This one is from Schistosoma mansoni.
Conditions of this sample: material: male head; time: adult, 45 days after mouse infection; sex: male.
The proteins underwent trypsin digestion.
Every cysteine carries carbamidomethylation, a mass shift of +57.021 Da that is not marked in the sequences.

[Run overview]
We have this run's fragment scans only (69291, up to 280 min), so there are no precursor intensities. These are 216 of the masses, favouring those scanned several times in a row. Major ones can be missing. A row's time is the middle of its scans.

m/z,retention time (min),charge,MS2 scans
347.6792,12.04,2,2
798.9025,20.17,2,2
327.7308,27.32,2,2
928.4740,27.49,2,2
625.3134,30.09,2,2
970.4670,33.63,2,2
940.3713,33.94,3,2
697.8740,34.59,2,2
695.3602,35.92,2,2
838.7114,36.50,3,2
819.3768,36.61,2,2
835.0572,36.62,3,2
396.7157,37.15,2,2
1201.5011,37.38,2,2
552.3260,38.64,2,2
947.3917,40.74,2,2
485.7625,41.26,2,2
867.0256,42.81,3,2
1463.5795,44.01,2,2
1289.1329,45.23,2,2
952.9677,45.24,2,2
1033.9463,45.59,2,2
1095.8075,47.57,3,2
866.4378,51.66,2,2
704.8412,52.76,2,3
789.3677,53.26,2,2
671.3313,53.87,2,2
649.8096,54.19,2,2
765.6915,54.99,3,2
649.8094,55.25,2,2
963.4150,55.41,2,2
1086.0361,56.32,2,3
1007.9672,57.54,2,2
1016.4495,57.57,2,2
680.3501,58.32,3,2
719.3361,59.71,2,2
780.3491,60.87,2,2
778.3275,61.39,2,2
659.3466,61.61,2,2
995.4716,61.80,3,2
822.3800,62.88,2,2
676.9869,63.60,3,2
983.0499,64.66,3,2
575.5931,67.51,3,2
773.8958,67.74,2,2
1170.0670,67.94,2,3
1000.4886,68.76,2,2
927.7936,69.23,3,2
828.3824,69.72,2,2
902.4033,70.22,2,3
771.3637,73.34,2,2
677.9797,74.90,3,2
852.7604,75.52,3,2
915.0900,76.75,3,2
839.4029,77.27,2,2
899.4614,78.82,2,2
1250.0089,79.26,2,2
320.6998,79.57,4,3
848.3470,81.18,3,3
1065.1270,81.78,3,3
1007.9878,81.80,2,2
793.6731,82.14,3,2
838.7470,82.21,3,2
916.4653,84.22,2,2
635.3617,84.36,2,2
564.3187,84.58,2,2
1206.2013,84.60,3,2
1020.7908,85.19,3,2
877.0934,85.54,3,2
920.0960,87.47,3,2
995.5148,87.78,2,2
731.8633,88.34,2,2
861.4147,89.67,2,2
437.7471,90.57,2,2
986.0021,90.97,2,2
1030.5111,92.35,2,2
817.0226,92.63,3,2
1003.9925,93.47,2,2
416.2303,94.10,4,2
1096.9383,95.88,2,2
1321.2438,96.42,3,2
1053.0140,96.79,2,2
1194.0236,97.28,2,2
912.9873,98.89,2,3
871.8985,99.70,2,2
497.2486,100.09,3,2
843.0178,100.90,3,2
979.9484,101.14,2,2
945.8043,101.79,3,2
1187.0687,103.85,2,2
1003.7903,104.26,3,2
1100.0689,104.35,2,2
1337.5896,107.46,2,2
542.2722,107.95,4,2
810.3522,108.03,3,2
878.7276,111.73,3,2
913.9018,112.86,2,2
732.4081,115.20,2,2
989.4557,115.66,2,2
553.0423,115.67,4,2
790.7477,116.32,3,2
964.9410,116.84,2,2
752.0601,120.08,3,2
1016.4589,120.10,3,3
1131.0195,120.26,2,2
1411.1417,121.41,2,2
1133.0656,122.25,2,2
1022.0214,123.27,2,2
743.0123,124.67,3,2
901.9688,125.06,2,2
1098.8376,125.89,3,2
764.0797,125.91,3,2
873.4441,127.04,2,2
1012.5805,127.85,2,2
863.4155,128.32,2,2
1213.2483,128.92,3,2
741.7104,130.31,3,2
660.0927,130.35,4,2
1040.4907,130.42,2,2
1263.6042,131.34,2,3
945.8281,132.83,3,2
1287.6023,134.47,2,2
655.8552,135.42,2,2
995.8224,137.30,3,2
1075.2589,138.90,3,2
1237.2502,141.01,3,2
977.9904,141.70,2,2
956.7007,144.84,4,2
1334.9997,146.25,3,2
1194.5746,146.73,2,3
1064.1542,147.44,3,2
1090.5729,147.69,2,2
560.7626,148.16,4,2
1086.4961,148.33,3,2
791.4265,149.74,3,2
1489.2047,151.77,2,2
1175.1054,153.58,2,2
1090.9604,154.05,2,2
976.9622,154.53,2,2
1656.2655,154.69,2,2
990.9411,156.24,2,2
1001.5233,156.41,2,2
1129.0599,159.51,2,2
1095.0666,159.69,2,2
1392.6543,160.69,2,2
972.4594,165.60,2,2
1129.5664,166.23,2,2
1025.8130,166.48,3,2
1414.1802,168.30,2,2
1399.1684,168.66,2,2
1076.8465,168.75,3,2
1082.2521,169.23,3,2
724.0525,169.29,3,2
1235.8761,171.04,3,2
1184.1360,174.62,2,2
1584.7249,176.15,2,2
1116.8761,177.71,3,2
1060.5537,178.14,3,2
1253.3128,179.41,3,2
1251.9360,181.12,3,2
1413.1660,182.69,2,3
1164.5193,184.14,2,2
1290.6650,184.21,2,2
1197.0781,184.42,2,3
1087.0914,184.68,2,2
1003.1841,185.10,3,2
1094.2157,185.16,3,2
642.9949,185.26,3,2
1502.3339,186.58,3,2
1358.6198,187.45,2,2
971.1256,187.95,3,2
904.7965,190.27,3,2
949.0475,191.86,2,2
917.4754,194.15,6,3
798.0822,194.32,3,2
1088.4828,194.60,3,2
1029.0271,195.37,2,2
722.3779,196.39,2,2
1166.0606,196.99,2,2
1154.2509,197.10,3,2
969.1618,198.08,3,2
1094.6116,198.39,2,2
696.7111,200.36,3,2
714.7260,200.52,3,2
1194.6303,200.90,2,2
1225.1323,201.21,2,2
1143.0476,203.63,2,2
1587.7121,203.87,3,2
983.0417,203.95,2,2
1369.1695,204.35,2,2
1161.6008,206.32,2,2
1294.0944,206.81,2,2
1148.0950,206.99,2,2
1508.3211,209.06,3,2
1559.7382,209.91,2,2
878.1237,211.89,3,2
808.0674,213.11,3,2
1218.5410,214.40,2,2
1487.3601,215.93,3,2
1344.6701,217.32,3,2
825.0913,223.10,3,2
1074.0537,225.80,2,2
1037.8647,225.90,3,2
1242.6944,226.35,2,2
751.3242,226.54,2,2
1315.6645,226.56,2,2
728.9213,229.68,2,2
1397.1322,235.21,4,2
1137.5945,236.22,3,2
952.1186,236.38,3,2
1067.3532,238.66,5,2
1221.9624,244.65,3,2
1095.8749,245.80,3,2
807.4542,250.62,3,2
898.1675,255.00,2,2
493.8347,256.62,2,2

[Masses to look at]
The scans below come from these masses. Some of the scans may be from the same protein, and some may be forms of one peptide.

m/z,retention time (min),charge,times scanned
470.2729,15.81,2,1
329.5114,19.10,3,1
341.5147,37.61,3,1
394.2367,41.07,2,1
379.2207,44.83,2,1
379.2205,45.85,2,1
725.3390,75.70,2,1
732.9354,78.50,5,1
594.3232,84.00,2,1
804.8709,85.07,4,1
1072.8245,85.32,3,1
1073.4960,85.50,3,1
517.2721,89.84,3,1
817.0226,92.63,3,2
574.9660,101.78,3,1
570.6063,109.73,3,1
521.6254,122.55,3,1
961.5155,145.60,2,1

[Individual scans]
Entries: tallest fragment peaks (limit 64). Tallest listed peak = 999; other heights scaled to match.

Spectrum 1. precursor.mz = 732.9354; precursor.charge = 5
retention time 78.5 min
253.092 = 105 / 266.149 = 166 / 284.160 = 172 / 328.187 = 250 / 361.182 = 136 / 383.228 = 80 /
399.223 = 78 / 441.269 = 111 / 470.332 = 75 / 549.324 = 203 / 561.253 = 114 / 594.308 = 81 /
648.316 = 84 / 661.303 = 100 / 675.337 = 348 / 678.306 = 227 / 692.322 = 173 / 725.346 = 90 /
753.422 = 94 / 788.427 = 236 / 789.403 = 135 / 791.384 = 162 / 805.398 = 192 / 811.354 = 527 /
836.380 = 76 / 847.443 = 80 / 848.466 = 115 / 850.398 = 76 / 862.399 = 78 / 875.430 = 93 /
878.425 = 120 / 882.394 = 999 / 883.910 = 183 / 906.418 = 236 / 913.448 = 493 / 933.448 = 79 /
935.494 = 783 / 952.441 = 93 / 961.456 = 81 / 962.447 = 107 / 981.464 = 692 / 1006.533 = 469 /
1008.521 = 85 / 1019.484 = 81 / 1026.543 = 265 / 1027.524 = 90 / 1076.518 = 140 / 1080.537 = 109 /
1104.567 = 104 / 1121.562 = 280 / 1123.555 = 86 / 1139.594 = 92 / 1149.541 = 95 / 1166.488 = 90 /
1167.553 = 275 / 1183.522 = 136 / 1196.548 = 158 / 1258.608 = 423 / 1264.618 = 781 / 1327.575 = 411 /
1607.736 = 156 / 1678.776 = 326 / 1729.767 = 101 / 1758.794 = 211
Assigned peaks: no ion series assigned
Ranking: none found

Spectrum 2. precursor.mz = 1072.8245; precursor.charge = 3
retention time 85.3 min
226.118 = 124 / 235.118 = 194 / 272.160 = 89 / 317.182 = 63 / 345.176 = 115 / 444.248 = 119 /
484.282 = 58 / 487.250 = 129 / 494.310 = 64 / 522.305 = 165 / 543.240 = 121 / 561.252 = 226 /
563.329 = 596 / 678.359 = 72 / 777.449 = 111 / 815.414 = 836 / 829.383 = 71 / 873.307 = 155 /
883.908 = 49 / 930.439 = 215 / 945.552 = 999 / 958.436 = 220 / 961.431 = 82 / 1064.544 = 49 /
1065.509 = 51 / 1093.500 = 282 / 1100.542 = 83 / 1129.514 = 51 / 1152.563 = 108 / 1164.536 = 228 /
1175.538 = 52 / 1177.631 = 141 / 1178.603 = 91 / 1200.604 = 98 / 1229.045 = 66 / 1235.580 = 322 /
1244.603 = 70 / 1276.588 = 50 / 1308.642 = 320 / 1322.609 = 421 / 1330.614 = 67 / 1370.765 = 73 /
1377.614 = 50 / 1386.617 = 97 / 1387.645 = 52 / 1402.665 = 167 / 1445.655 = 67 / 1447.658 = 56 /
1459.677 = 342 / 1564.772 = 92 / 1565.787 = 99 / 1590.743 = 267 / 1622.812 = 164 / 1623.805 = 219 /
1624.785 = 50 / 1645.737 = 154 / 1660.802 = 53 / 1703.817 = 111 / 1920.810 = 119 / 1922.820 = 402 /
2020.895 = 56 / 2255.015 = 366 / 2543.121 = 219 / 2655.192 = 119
Assigned peaks: int(PH) at 235.118 | int(TDK) at 345.176 | b5-H2O at 543.240 | b5 at 561.252 | y5 at 563.329 | y6 at 678.359 | y7 at 815.414 | y8 at 930.439 | y17^2+ at 961.431 | y9 at 1093.500 | y10 at 1164.536 | y11 at 1235.580 | y12 at 1322.609 | y25-NH3^2+ at 1377.614 | y13 at 1459.677 | y15 at 1645.737 | y18 at 2020.895 | y20 at 2255.015 | y23 at 2543.121
Ranking:
1) TTDKDLSNSPHVFEGEHSAAYDHDAFLGR (99%)

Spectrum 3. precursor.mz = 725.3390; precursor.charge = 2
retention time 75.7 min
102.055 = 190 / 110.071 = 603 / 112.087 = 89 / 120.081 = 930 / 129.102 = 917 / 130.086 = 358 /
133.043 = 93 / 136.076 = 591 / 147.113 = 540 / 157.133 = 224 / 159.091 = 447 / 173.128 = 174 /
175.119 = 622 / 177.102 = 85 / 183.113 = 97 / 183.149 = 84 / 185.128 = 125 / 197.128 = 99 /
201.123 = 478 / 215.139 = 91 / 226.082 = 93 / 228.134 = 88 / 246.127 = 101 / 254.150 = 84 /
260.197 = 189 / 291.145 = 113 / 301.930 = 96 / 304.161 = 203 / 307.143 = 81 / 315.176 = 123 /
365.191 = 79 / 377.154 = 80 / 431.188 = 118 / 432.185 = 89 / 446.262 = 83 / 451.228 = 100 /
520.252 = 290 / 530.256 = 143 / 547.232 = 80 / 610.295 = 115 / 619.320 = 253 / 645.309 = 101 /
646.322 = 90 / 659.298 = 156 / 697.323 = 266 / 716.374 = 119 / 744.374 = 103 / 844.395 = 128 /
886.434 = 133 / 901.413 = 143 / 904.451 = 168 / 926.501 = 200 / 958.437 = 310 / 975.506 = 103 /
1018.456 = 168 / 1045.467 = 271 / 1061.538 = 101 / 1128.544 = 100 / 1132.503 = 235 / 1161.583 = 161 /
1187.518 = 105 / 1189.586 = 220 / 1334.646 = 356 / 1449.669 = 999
Assigned peaks: Imm-E at 102.055 | Imm-R-NH3 at 112.087 | Imm-Y at 136.076 | Imm-W at 159.091 | y1 at 175.119 | a2 at 201.123 | y2 at 304.161 | int(LWGY) at 520.252 | y4 at 530.256 | y8-NH3 at 1018.456 | y10 at 1334.646 | p at 1449.669
Ranking:
1) DLWGYERPEER (90%)

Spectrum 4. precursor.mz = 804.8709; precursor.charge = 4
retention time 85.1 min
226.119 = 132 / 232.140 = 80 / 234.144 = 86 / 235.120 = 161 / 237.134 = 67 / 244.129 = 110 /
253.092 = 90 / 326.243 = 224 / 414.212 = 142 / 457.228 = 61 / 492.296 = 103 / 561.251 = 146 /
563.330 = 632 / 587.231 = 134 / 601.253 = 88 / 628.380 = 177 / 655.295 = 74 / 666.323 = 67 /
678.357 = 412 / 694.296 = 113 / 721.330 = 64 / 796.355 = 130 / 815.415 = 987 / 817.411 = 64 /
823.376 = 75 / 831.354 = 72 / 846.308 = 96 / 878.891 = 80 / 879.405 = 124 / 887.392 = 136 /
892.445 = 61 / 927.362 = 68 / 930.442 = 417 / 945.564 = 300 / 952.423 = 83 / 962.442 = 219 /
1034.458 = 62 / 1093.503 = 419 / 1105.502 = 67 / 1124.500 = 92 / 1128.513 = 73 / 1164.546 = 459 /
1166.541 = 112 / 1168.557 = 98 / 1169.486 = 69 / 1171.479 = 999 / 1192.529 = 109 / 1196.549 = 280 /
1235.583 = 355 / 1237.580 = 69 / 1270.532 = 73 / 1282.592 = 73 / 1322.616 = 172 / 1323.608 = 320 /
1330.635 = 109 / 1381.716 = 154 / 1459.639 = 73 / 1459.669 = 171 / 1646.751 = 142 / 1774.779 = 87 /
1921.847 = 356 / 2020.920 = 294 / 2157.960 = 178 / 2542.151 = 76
Same neutral mass as scan 2, at another charge and at about the same time. Shared peaks include that scan's y7, y8, y9, y10, y11, y12, y13 and y18.
Assigned peaks: y2 at 232.140 | int(PH) at 235.120 | int(HV) at 237.134 | int(DK) at 244.129 | int(DH) at 253.092 | y4 at 492.296 | b5 at 561.251 | y5 at 563.330 | y6 at 678.357 | y13-H2O^2+ at 721.330 | y7 at 815.415 | y15^2+ at 823.376 | y16-H2O^2+ at 878.891 | b16^2+ at 879.405 | y8 at 930.442 | y17-H2O^2+ at 952.423 | b9 at 962.442 | y9 at 1093.503 | y10 at 1164.546 | a11 at 1168.557 | b22-H2O^2+ at 1192.529 | b11 at 1196.549 | y11 at 1235.583 | y12 at 1322.616 | y13 at 1459.669 | y16 at 1774.779 | y17 at 1921.847 | y18 at 2020.920 | y19 at 2157.960
Ranking:
1) TTDKDLSNSPHVFEGEHSAAYDHDAFLGR (99%)

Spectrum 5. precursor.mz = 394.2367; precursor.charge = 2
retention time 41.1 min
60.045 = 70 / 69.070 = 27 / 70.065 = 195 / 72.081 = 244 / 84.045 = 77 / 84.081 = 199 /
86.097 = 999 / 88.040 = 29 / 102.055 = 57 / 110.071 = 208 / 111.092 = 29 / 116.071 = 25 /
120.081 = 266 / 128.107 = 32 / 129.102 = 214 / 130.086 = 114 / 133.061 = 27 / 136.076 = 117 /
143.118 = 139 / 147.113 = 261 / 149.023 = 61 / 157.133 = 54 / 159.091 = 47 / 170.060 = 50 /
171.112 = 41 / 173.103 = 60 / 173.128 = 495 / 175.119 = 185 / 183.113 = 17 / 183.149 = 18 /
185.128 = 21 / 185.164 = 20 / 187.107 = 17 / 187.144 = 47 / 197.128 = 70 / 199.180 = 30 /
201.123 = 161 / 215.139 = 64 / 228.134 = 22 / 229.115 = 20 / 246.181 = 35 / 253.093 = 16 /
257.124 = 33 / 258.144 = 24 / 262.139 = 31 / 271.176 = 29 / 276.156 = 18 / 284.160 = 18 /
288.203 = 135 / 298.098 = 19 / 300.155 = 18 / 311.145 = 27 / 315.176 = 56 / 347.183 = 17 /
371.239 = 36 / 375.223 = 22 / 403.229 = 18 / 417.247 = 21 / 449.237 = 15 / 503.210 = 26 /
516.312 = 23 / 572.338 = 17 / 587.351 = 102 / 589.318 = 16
Assigned peaks: a1 at 60.045 | Imm-V at 72.081 | Imm-E-H2O at 84.045 | Imm-L/I at 86.097 | Imm-E at 102.055 | int(AV-CO) at 143.118 | int(IA-CO) at 157.133 | int(AV) at 171.112 | a2 at 173.128 | y1 at 175.119 | b2-H2O at 183.113 | int(IA) at 185.128 | b2 at 201.123 | y2-NH3 at 271.176 | y2 at 288.203 | int(AVE) at 300.155 | y3 at 417.247 | y4 at 516.312 | y5 at 587.351
Ranking:
1) SIAVEIR (95%)

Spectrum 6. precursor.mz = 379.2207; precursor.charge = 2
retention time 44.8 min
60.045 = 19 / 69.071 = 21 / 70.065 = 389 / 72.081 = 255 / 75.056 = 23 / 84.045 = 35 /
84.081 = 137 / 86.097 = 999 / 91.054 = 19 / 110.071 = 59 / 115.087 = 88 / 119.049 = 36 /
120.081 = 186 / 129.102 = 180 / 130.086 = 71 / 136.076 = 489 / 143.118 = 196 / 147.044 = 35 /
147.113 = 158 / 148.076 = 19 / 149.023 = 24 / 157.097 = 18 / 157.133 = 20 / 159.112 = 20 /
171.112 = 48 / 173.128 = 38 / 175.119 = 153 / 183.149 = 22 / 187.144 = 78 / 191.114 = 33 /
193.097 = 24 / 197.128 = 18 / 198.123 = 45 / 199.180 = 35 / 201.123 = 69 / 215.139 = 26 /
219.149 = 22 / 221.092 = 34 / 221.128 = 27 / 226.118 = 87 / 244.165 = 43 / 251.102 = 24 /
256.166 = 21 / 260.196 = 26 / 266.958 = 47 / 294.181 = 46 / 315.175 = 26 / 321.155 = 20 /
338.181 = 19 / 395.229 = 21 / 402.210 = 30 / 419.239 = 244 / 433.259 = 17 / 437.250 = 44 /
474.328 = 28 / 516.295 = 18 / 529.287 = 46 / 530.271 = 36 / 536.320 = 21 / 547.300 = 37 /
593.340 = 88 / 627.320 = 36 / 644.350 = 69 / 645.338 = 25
Assigned peaks: Imm-P at 70.065 | Imm-L/I at 86.097 | Imm-F at 120.081 | a2 at 143.118 | b2 at 171.112 | y1 at 175.119 | int(GAP) at 226.118 | y3-NH3 at 402.210 | y3 at 419.239 | y4 at 516.295 | y6-NH3 at 627.320 | y6 at 644.350
Ranking:
1) IGAPFPR (98%)

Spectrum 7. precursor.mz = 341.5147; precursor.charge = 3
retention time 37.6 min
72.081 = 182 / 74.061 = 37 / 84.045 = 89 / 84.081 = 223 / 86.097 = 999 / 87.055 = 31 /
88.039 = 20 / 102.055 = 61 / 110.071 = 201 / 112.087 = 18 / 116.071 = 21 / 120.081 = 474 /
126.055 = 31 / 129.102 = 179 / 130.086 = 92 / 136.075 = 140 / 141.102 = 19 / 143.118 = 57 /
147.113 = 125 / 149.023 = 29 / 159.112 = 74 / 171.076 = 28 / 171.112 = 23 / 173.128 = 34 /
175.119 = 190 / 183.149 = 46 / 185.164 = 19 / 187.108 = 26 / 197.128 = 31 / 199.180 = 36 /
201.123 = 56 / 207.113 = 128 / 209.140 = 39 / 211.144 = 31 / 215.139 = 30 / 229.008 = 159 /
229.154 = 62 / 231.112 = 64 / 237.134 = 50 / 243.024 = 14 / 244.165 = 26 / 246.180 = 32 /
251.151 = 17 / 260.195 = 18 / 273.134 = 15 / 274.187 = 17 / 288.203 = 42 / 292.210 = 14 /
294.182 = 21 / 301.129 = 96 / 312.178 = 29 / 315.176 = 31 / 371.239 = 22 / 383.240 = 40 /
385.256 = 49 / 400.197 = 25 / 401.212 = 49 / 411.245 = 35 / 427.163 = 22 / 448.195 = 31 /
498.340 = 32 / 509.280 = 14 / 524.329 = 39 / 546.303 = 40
Assigned peaks: Imm-V at 72.081 | y1^2+ at 74.061 | Imm-E-H2O at 84.045 | Imm-K-NH3 at 84.081 | Imm-L/I at 86.097 | Imm-E at 102.055 | Imm-H at 110.071 | Imm-F at 120.081 | y1-H2O at 129.102 | y1-NH3 at 130.086 | Imm-Y at 136.075 | y1 at 147.113 | int(HV-CO) at 209.140 | a2 at 215.139 | y2-NH3 at 229.154 | int(HV) at 237.134 | y2 at 246.180 | int(YH-CO) at 273.134 | int(YH) at 301.129 | y3 at 383.240 | int(YHV) at 400.197 | int(FYH) at 448.195 | y4 at 546.303
Ranking:
1) IESFYHVK (95%)

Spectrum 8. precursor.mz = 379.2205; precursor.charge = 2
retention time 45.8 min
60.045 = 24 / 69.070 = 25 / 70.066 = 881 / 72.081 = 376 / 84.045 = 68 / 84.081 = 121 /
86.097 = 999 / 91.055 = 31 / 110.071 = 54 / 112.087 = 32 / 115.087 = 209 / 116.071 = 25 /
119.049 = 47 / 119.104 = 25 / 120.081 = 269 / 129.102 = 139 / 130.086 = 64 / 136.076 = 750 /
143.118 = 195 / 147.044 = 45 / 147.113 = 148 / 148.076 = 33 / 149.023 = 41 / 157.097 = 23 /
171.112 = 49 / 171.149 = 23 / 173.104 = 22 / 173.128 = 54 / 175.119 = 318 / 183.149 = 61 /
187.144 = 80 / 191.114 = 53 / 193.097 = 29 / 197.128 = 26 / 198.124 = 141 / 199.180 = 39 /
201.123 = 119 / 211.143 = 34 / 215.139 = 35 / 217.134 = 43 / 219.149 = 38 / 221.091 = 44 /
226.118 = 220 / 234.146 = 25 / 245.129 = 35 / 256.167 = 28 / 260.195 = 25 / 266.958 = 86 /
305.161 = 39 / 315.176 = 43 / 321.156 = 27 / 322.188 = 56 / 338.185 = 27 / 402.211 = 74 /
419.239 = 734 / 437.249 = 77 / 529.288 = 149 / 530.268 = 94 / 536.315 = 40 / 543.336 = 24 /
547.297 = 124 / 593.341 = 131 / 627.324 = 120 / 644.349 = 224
Same precursor as scan 6. Recurring here: scan 6's b2, y1, y3 and y6.
Assigned peaks: Imm-P at 70.066 | Imm-L/I at 86.097 | Imm-R-NH3 at 112.087 | Imm-F at 120.081 | a2 at 143.118 | b2 at 171.112 | y1 at 175.119 | int(PF-CO) at 217.134 | int(GAP) at 226.118 | int(PF) at 245.129 | y3-NH3 at 402.211 | y3 at 419.239 | y6-NH3 at 627.324 | y6 at 644.349
Ranking:
1) IGAPFPR (60%)
2) IGAPPFR (15%)
The order of two neighbouring residues is in doubt.

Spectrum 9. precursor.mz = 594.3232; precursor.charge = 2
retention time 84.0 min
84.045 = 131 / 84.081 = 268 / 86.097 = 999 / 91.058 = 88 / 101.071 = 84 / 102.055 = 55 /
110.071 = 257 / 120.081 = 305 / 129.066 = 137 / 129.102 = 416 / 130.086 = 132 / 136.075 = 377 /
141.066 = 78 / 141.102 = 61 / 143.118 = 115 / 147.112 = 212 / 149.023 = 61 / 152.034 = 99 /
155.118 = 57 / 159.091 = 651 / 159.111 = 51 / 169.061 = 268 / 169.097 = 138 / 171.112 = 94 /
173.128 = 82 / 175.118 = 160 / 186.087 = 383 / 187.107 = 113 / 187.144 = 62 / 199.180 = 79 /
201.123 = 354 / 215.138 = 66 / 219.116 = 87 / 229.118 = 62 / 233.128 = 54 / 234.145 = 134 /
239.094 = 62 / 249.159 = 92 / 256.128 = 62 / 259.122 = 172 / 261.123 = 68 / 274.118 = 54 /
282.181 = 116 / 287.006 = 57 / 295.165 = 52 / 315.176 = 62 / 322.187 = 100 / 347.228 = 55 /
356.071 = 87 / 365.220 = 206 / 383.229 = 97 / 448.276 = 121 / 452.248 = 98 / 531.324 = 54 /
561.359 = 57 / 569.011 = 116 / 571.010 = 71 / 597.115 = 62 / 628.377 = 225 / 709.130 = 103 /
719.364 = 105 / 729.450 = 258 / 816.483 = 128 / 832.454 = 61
Assigned peaks: Imm-Q-NH3 at 84.045 | Imm-K-NH3 at 84.081 | Imm-L/I at 86.097 | Imm-Q at 101.071 | y1-H2O at 129.102 | y1-NH3 at 130.086 | y1 at 147.112 | Imm-W at 159.091 | b2-NH3 at 169.061 | b2 at 186.087 | y2 at 234.145 | int(SPA) at 256.128 | int(PAL) at 282.181 | y3 at 347.228 | int(PALT) at 383.229 | y4 at 448.276 | y5 at 561.359 | y7 at 729.450 | y8 at 816.483
Ranking:
1) GQWSPALTISK (99%)

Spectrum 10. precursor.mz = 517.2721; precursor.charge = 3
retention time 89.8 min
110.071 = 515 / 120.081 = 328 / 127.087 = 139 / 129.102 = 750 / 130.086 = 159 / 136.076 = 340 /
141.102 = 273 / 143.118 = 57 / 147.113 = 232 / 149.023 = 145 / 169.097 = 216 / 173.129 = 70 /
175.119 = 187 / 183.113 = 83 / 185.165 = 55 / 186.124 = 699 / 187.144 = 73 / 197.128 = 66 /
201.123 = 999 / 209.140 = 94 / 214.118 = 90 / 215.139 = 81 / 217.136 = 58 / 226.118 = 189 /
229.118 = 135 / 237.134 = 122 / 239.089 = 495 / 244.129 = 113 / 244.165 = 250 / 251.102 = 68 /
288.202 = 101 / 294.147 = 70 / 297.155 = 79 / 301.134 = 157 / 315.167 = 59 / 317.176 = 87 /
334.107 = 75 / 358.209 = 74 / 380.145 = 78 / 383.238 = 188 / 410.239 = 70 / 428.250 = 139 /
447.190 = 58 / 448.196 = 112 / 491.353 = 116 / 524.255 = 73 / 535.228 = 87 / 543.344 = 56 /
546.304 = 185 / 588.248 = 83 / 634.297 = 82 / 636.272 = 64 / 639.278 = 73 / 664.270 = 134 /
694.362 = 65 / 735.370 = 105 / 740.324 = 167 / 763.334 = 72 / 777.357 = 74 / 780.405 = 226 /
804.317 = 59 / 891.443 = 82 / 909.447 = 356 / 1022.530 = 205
Compared with scan 7, this peptide measures about 527.27 Da heavier. Recurring here: that scan's y1, y3 and y4.
Assigned peaks: Imm-H at 110.071 | Imm-F at 120.081 | y1-H2O at 129.102 | y1-NH3 at 130.086 | Imm-Y at 136.076 | y1 at 147.113 | a2 at 186.124 | b2 at 214.118 | int(ADK) at 315.167 | y3 at 383.238 | int(ADKI) at 428.250 | int(FYH) at 448.196 | int(SFYH) at 535.228 | y4 at 546.304 | y6 at 780.405 | y7-H2O at 891.443 | y7 at 909.447 | y8 at 1022.530
Ranking:
1) NVADKIESFYHVK (99%)

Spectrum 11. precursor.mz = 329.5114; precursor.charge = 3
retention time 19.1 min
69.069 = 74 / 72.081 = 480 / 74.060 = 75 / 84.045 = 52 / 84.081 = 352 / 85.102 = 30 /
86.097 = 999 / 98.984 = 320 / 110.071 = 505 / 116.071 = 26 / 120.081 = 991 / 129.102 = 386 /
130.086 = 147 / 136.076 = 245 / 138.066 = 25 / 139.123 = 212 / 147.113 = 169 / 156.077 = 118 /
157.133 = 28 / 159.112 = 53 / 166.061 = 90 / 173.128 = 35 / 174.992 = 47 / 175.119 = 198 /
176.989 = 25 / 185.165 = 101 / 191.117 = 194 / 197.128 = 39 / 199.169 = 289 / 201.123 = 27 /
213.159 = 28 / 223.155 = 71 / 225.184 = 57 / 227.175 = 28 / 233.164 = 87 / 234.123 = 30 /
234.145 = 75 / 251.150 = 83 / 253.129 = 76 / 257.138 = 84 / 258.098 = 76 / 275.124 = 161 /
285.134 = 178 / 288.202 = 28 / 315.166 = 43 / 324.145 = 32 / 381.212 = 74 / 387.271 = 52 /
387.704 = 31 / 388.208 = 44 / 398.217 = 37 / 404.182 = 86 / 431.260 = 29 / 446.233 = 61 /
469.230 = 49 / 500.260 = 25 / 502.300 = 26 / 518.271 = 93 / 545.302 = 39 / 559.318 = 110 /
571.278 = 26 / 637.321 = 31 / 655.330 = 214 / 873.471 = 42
Assigned peaks: y1^2+ at 74.060 | Imm-K-NH3 at 84.081 | Imm-L/I at 86.097 | Imm-H at 110.071 | Imm-F at 120.081 | y1-H2O at 129.102 | y1-NH3 at 130.086 | y1 at 147.113 | a2 at 191.117 | int(IH-CO) at 223.155 | y2 at 234.145 | int(IH) at 251.150 | int(HF-CO) at 257.138 | int(HH) at 275.124 | int(HF) at 285.134 | y3 at 381.212 | int(IHH) at 388.208 | int(FIH) at 398.217 | y4-H2O at 500.260 | y4 at 518.271 | y5-H2O at 637.321 | y5 at 655.330
Ranking:
1) AFIHHFSK (99%)

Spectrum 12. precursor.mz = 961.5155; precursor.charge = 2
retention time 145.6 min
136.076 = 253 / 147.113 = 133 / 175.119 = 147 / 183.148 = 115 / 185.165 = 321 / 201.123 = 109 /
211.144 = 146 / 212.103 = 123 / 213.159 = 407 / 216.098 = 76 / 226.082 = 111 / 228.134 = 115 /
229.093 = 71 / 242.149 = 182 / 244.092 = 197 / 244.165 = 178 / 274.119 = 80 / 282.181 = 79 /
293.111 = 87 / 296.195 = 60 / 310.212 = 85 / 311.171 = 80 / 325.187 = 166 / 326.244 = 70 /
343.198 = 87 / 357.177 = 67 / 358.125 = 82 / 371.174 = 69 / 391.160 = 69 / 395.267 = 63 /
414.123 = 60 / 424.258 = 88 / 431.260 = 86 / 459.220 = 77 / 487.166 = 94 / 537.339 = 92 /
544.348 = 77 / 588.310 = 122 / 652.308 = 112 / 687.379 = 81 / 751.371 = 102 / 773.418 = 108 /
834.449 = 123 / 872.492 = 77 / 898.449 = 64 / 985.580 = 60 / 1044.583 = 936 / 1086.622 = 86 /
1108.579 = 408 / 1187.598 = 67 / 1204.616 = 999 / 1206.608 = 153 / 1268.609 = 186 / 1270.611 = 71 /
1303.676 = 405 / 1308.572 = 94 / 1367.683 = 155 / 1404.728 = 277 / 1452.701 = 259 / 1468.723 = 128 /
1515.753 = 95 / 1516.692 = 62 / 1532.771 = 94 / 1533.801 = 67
Assigned peaks: y1 at 175.119 | a2 at 185.165 | b2 at 213.159 | int(IQT-H2O) at 325.187 | b3 at 326.244 | int(IQT) at 343.198 | int(CPL) at 371.174 | b5-H2O at 537.339 | y6-CH4SO at 588.310 | y6 at 652.308 | y7-CH4SO at 687.379 | y7 at 751.371 | y8-CH4SO at 834.449 | y8 at 898.449 | y10-CH4SO at 1044.583 | y10 at 1108.579 | y11-CH4SO at 1204.616 | y11 at 1268.609 | y12-CH4SO at 1303.676 | y12 at 1367.683 | y13-CH4SO at 1404.728 | y13 at 1468.723
Ranking:
1) VIIQTVCPLFVATAM[Oxidation]SR (99%)

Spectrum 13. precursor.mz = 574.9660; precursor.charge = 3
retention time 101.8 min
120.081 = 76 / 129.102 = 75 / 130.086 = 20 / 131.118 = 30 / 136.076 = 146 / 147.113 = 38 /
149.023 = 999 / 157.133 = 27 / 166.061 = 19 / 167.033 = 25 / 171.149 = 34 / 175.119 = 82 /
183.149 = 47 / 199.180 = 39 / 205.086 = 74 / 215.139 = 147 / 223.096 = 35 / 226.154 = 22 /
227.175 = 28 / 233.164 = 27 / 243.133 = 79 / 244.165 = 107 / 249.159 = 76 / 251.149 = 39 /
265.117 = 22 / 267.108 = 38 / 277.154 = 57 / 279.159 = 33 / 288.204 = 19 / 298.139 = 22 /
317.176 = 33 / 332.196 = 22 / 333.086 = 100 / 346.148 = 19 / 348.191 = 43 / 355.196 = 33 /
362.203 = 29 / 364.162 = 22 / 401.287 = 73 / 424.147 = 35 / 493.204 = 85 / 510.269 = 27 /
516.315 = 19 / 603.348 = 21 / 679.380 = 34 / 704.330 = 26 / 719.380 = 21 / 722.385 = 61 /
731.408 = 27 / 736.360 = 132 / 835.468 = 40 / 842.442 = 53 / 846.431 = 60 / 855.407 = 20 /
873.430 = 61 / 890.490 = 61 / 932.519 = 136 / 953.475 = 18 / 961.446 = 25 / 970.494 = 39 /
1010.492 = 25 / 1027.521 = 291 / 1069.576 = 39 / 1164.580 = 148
Assigned peaks: Imm-F at 120.081 | y1-H2O at 129.102 | y1-NH3 at 130.086 | Imm-Y at 136.076 | y1 at 147.113 | a2 at 215.139 | y2-H2O at 226.154 | b2 at 243.133 | y2 at 244.165 | int(LAF) at 332.196 | int(HPE-H2O) at 346.148 | int(YLA) at 348.191 | y3-H2O at 355.196 | int(HPE) at 364.162 | int(PEHE) at 493.204 | y4 at 510.269 | b6-H2O at 719.380 | y6 at 736.360 | y7-H2O at 855.407 | y7 at 873.430
Ranking:
1) LEYLAFLHPEHEPK (90%)
Likely co-fragmented peptide: ICGDIHGQYYDLLR [z=3] - y1 at 175.119 | y2 at 288.204 | y3 at 401.287 | y4 at 516.315 | y5 at 679.380 | y6 at 842.442 | y7 at 970.494 | y8 at 1027.521 | y9 at 1164.580

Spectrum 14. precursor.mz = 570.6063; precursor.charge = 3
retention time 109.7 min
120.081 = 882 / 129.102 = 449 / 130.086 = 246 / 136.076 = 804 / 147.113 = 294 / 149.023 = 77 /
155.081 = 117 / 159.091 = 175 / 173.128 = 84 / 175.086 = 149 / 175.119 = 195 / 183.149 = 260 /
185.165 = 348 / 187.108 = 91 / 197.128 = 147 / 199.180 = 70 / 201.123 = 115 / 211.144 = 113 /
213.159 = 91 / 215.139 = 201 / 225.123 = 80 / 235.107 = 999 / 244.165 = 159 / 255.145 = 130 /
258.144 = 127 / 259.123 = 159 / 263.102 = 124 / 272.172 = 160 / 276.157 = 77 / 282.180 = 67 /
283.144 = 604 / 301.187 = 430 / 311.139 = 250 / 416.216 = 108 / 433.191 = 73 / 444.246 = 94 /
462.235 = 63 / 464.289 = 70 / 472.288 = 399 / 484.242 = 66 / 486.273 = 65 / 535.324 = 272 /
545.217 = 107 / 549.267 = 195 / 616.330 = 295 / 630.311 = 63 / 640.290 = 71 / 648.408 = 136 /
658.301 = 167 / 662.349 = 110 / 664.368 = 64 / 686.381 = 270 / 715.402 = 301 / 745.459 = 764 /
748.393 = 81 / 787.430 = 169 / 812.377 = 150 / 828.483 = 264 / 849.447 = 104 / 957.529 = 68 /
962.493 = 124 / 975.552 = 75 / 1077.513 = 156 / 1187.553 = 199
Assigned peaks: Imm-F at 120.081 | y1-H2O at 129.102 | y1-NH3 at 130.086 | y1 at 147.113 | Imm-W at 159.091 | a2 at 235.107 | y2-H2O at 258.144 | b2 at 263.102 | y2 at 276.157 | int(DKLS) at 444.246 | y3 at 462.235 | y4 at 549.267 | y5 at 662.349 | y8 at 962.493 | y9 at 1077.513
Ranking:
1) DFELQDGDKLSWEK (99%)
Likely co-fragmented peptide: YFLVSIDGPK [z=2] - y2 at 244.165 | y3 at 301.187 | b2 at 311.139 | y4 at 416.216 | y6 at 616.330 | y7 at 715.402 | y8 at 828.483 | y9 at 975.552

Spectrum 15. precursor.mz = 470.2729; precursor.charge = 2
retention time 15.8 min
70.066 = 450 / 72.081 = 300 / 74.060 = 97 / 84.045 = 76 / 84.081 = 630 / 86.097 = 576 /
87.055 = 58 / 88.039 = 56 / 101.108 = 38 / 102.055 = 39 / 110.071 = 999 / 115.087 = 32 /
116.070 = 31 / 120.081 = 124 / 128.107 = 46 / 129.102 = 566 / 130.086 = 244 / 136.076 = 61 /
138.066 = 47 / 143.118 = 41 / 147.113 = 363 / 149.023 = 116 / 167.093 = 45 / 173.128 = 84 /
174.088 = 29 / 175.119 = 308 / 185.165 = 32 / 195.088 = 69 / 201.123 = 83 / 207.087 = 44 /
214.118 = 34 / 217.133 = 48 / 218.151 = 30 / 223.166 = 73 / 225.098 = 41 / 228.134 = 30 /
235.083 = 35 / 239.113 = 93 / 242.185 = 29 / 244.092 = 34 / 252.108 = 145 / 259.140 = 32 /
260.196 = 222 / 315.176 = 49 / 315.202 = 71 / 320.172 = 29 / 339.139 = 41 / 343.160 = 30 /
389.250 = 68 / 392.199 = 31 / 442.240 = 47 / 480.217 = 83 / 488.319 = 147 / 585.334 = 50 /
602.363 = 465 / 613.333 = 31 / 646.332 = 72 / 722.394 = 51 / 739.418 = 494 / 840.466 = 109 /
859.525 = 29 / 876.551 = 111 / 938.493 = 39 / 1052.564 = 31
Assigned peaks: Imm-V at 72.081 | Imm-T at 74.060 | Imm-L/I at 86.097 | Imm-N at 87.055 | Imm-H at 110.071 | a2 at 173.128 | y1 at 175.119 | b2 at 201.123 | int(NV) at 214.118 | int(TH) at 239.113 | int(HN) at 252.108 | y2-NH3 at 259.140 | b3-H2O at 320.172 | y3 at 389.250 | y4 at 488.319 | y5-NH3 at 585.334 | y5 at 602.363 | y6-NH3 at 722.394 | y6 at 739.418 | y7 at 840.466
Ranking:
1) VTHNVLTR (99%)

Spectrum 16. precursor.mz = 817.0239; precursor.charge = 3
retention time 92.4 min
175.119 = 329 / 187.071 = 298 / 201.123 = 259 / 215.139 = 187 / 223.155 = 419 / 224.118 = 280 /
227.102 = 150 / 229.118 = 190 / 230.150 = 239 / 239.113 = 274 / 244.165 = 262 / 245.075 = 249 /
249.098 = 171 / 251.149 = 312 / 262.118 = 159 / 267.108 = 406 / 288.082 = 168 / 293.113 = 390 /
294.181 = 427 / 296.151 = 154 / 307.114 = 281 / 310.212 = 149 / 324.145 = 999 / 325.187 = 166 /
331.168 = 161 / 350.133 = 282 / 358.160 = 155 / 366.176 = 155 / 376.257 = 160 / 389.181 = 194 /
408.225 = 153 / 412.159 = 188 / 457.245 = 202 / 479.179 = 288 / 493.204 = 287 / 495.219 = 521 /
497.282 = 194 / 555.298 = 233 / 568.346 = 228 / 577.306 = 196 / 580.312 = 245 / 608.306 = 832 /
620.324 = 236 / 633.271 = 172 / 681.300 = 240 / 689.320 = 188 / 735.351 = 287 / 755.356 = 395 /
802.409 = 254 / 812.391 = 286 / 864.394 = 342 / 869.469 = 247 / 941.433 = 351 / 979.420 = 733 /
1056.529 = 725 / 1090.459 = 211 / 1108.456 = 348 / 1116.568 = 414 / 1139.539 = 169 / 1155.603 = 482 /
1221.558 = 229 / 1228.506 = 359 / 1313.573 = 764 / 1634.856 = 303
Assigned peaks: a2 at 223.155 | b2 at 251.149 | int(DGD) at 288.082 | int(IDE) at 358.160 | b3 at 366.176 | y3 at 376.257 | b4 at 495.219 | a5 at 580.312 | b5 at 608.306 | y5 at 620.324 | y6 at 735.351 | b7 at 812.391 | y7 at 864.394 | b8 at 941.433 | y8 at 979.420 | y9-H2O at 1090.459 | y9 at 1108.456 | y10 at 1221.558 | b11 at 1228.506
Ranking:
1) HIDELFGEDGDLEDEDDETKK (99%)

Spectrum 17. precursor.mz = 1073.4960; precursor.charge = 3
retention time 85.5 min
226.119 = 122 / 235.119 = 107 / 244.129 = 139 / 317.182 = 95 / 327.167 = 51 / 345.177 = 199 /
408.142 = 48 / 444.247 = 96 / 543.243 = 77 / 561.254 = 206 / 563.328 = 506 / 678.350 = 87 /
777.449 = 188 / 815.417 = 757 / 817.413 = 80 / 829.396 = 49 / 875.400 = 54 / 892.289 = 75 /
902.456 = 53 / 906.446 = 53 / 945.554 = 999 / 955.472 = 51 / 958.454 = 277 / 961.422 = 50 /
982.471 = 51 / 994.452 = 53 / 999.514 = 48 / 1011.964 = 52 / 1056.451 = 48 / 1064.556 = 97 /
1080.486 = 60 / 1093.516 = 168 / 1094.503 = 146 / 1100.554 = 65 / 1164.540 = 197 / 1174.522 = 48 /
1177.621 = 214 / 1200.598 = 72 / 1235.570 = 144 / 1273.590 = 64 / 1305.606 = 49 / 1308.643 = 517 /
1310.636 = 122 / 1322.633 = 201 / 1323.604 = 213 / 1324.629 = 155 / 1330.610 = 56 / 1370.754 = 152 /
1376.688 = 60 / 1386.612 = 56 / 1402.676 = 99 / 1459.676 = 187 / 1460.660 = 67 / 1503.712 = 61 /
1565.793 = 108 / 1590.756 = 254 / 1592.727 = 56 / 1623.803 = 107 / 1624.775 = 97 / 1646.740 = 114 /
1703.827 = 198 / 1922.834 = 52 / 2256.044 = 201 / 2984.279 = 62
Assigned peaks: int(TDK-H2O) at 327.167 | int(TDK) at 345.177 | int(KDLS) at 444.247 | b5-H2O at 543.243 | b5 at 561.254 | y5 at 563.328 | y6 at 678.350 | y7 at 815.417 | b8 at 875.400 | y17^2+ at 961.422 | y9 at 1093.516 | y10 at 1164.540 | y11 at 1235.570 | y12-NH3 at 1305.606 | y12 at 1322.633 | y13 at 1459.676
Ranking:
1) TTDKDLSNSPHVFEGEHSAAYDHDAFLGR with an M+2 precursor (85%)

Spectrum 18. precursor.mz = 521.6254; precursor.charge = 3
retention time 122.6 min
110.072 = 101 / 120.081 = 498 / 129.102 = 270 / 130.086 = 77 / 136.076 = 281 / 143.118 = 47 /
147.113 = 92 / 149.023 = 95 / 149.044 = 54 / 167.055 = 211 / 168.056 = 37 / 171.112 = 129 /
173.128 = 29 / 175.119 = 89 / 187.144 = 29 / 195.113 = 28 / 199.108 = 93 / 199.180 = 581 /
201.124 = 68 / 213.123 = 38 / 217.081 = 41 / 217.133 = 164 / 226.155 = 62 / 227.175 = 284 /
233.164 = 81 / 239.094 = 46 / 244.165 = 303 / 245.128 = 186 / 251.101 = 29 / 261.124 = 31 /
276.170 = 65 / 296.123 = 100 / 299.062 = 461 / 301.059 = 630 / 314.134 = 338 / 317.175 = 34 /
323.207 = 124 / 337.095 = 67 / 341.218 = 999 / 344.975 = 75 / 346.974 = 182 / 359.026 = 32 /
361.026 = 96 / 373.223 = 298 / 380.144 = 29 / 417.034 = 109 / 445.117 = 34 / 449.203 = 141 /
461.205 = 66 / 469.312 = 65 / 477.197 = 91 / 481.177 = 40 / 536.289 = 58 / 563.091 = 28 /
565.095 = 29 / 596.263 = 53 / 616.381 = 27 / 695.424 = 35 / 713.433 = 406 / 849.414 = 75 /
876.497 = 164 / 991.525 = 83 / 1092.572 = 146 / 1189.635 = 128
Assigned peaks: Imm-F at 120.081 | y1-H2O at 129.102 | y1-NH3 at 130.086 | Imm-Y at 136.076 | y1 at 147.113 | y3^2+ at 171.112 | int(PP) at 195.113 | int(PT) at 199.108 | a2 at 199.180 | int(TD) at 217.081 | int(FP-CO) at 217.133 | y2-H2O at 226.155 | b2 at 227.175 | y2 at 244.165 | int(FP) at 245.128 | int(YP) at 261.124 | int(FK) at 276.170 | int(PTD-H2O) at 296.123 | int(PTD) at 314.134 | y3-H2O at 323.207 | y3 at 341.218 | int(PFK) at 373.223 | int(TDY) at 380.144 | int(FPTD) at 461.205 | y4 at 469.312 | int(PTDY) at 477.197 | int(YPFK) at 536.289 | y5 at 616.381 | y6 at 713.433 | y7 at 876.497 | y8 at 991.525 | y9 at 1092.572
Ranking:
1) ILFPTDYPFKPPK (99%)

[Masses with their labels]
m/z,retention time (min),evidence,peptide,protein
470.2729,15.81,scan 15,VTHNVLTR,Putative alpha-glucosidase (A0A3Q0KD49)
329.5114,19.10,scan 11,AFIHHFSK,"Steroid dehydrogenase, putative (A0A3Q0KC68)"
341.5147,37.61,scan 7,IESFYHVK,"Steroid dehydrogenase, putative (A0A3Q0KC68)"
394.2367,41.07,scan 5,SIAVEIR,Putative alpha-glucosidase (A0A3Q0KD49)
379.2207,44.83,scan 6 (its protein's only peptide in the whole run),IGAPFPR,Mps one binder kinase activator-like 1 (Mob1 homolog 1) (Mob1) (A0A3Q0KHF4) (rests on one peptide)
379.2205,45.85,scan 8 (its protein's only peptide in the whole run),IGAPFPR (uncertain),"Mps one binder kinase activator-like 1 (Mob1 homolog 1) (Mob1) (A0A3Q0KHF4), if the peptide is right (rests on one peptide)"
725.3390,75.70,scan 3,DLWGYERPEER,E2 ubiquitin-conjugating enzyme (G4V624)
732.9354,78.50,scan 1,no label,-
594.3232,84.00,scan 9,GQWSPALTISK,"Ubiquitin conjugating enzyme E2, putative (G4LZZ8)"
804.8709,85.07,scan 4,TTDKDLSNSPHVFEGEHSAAYDHDAFLGR,Reticulocalbin-3 (G4V611)
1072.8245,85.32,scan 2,TTDKDLSNSPHVFEGEHSAAYDHDAFLGR,Reticulocalbin-3 (G4V611)
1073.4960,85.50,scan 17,TTDKDLSNSPHVFEGEHSAAYDHDAFLGR with an M+2 precursor,Reticulocalbin-3 (G4V611)
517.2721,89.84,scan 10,NVADKIESFYHVK,"Steroid dehydrogenase, putative (A0A3Q0KC68)"
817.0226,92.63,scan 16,HIDELFGEDGDLEDEDDETKK,Reticulocalbin-3 (G4V611)
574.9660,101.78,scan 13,LEYLAFLHPEHEPK,Reticulocalbin-3 (G4V611)
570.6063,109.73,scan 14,DFELQDGDKLSWEK,Reticulocalbin-3 (G4V611)
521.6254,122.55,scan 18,ILFPTDYPFKPPK,"Ubiquitin conjugating enzyme E2, putative (G4LZZ8)"
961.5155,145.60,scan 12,VIIQTVCPLFVATAM[Oxidation]SR,"Steroid dehydrogenase, putative (A0A3Q0KC68)"

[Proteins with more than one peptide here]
- Scans 2, 4, 13, 14, 16 and 17: 4 peptides of Reticulocalbin-3 (G4V611). These scans cover residues 29-57, 117-151 and 175-188 of its 317 residues.
- Scans 5 and 15: 2 peptides of Putative alpha-glucosidase (A0A3Q0KD49). These scans cover residues 105-111 and 531-538 of its 899 residues.
- Scans 7, 10, 11 and 12: 4 peptides of Steroid dehydrogenase, putative (A0A3Q0KC68). These scans cover residues 96-108, 218-225 and 238-254 of its 319 residues.
- Scans 9 and 18: 2 peptides of Ubiquitin conjugating enzyme E2, putative (G4LZZ8). These scans cover residues 54-66 and 91-101 of its 149 residues.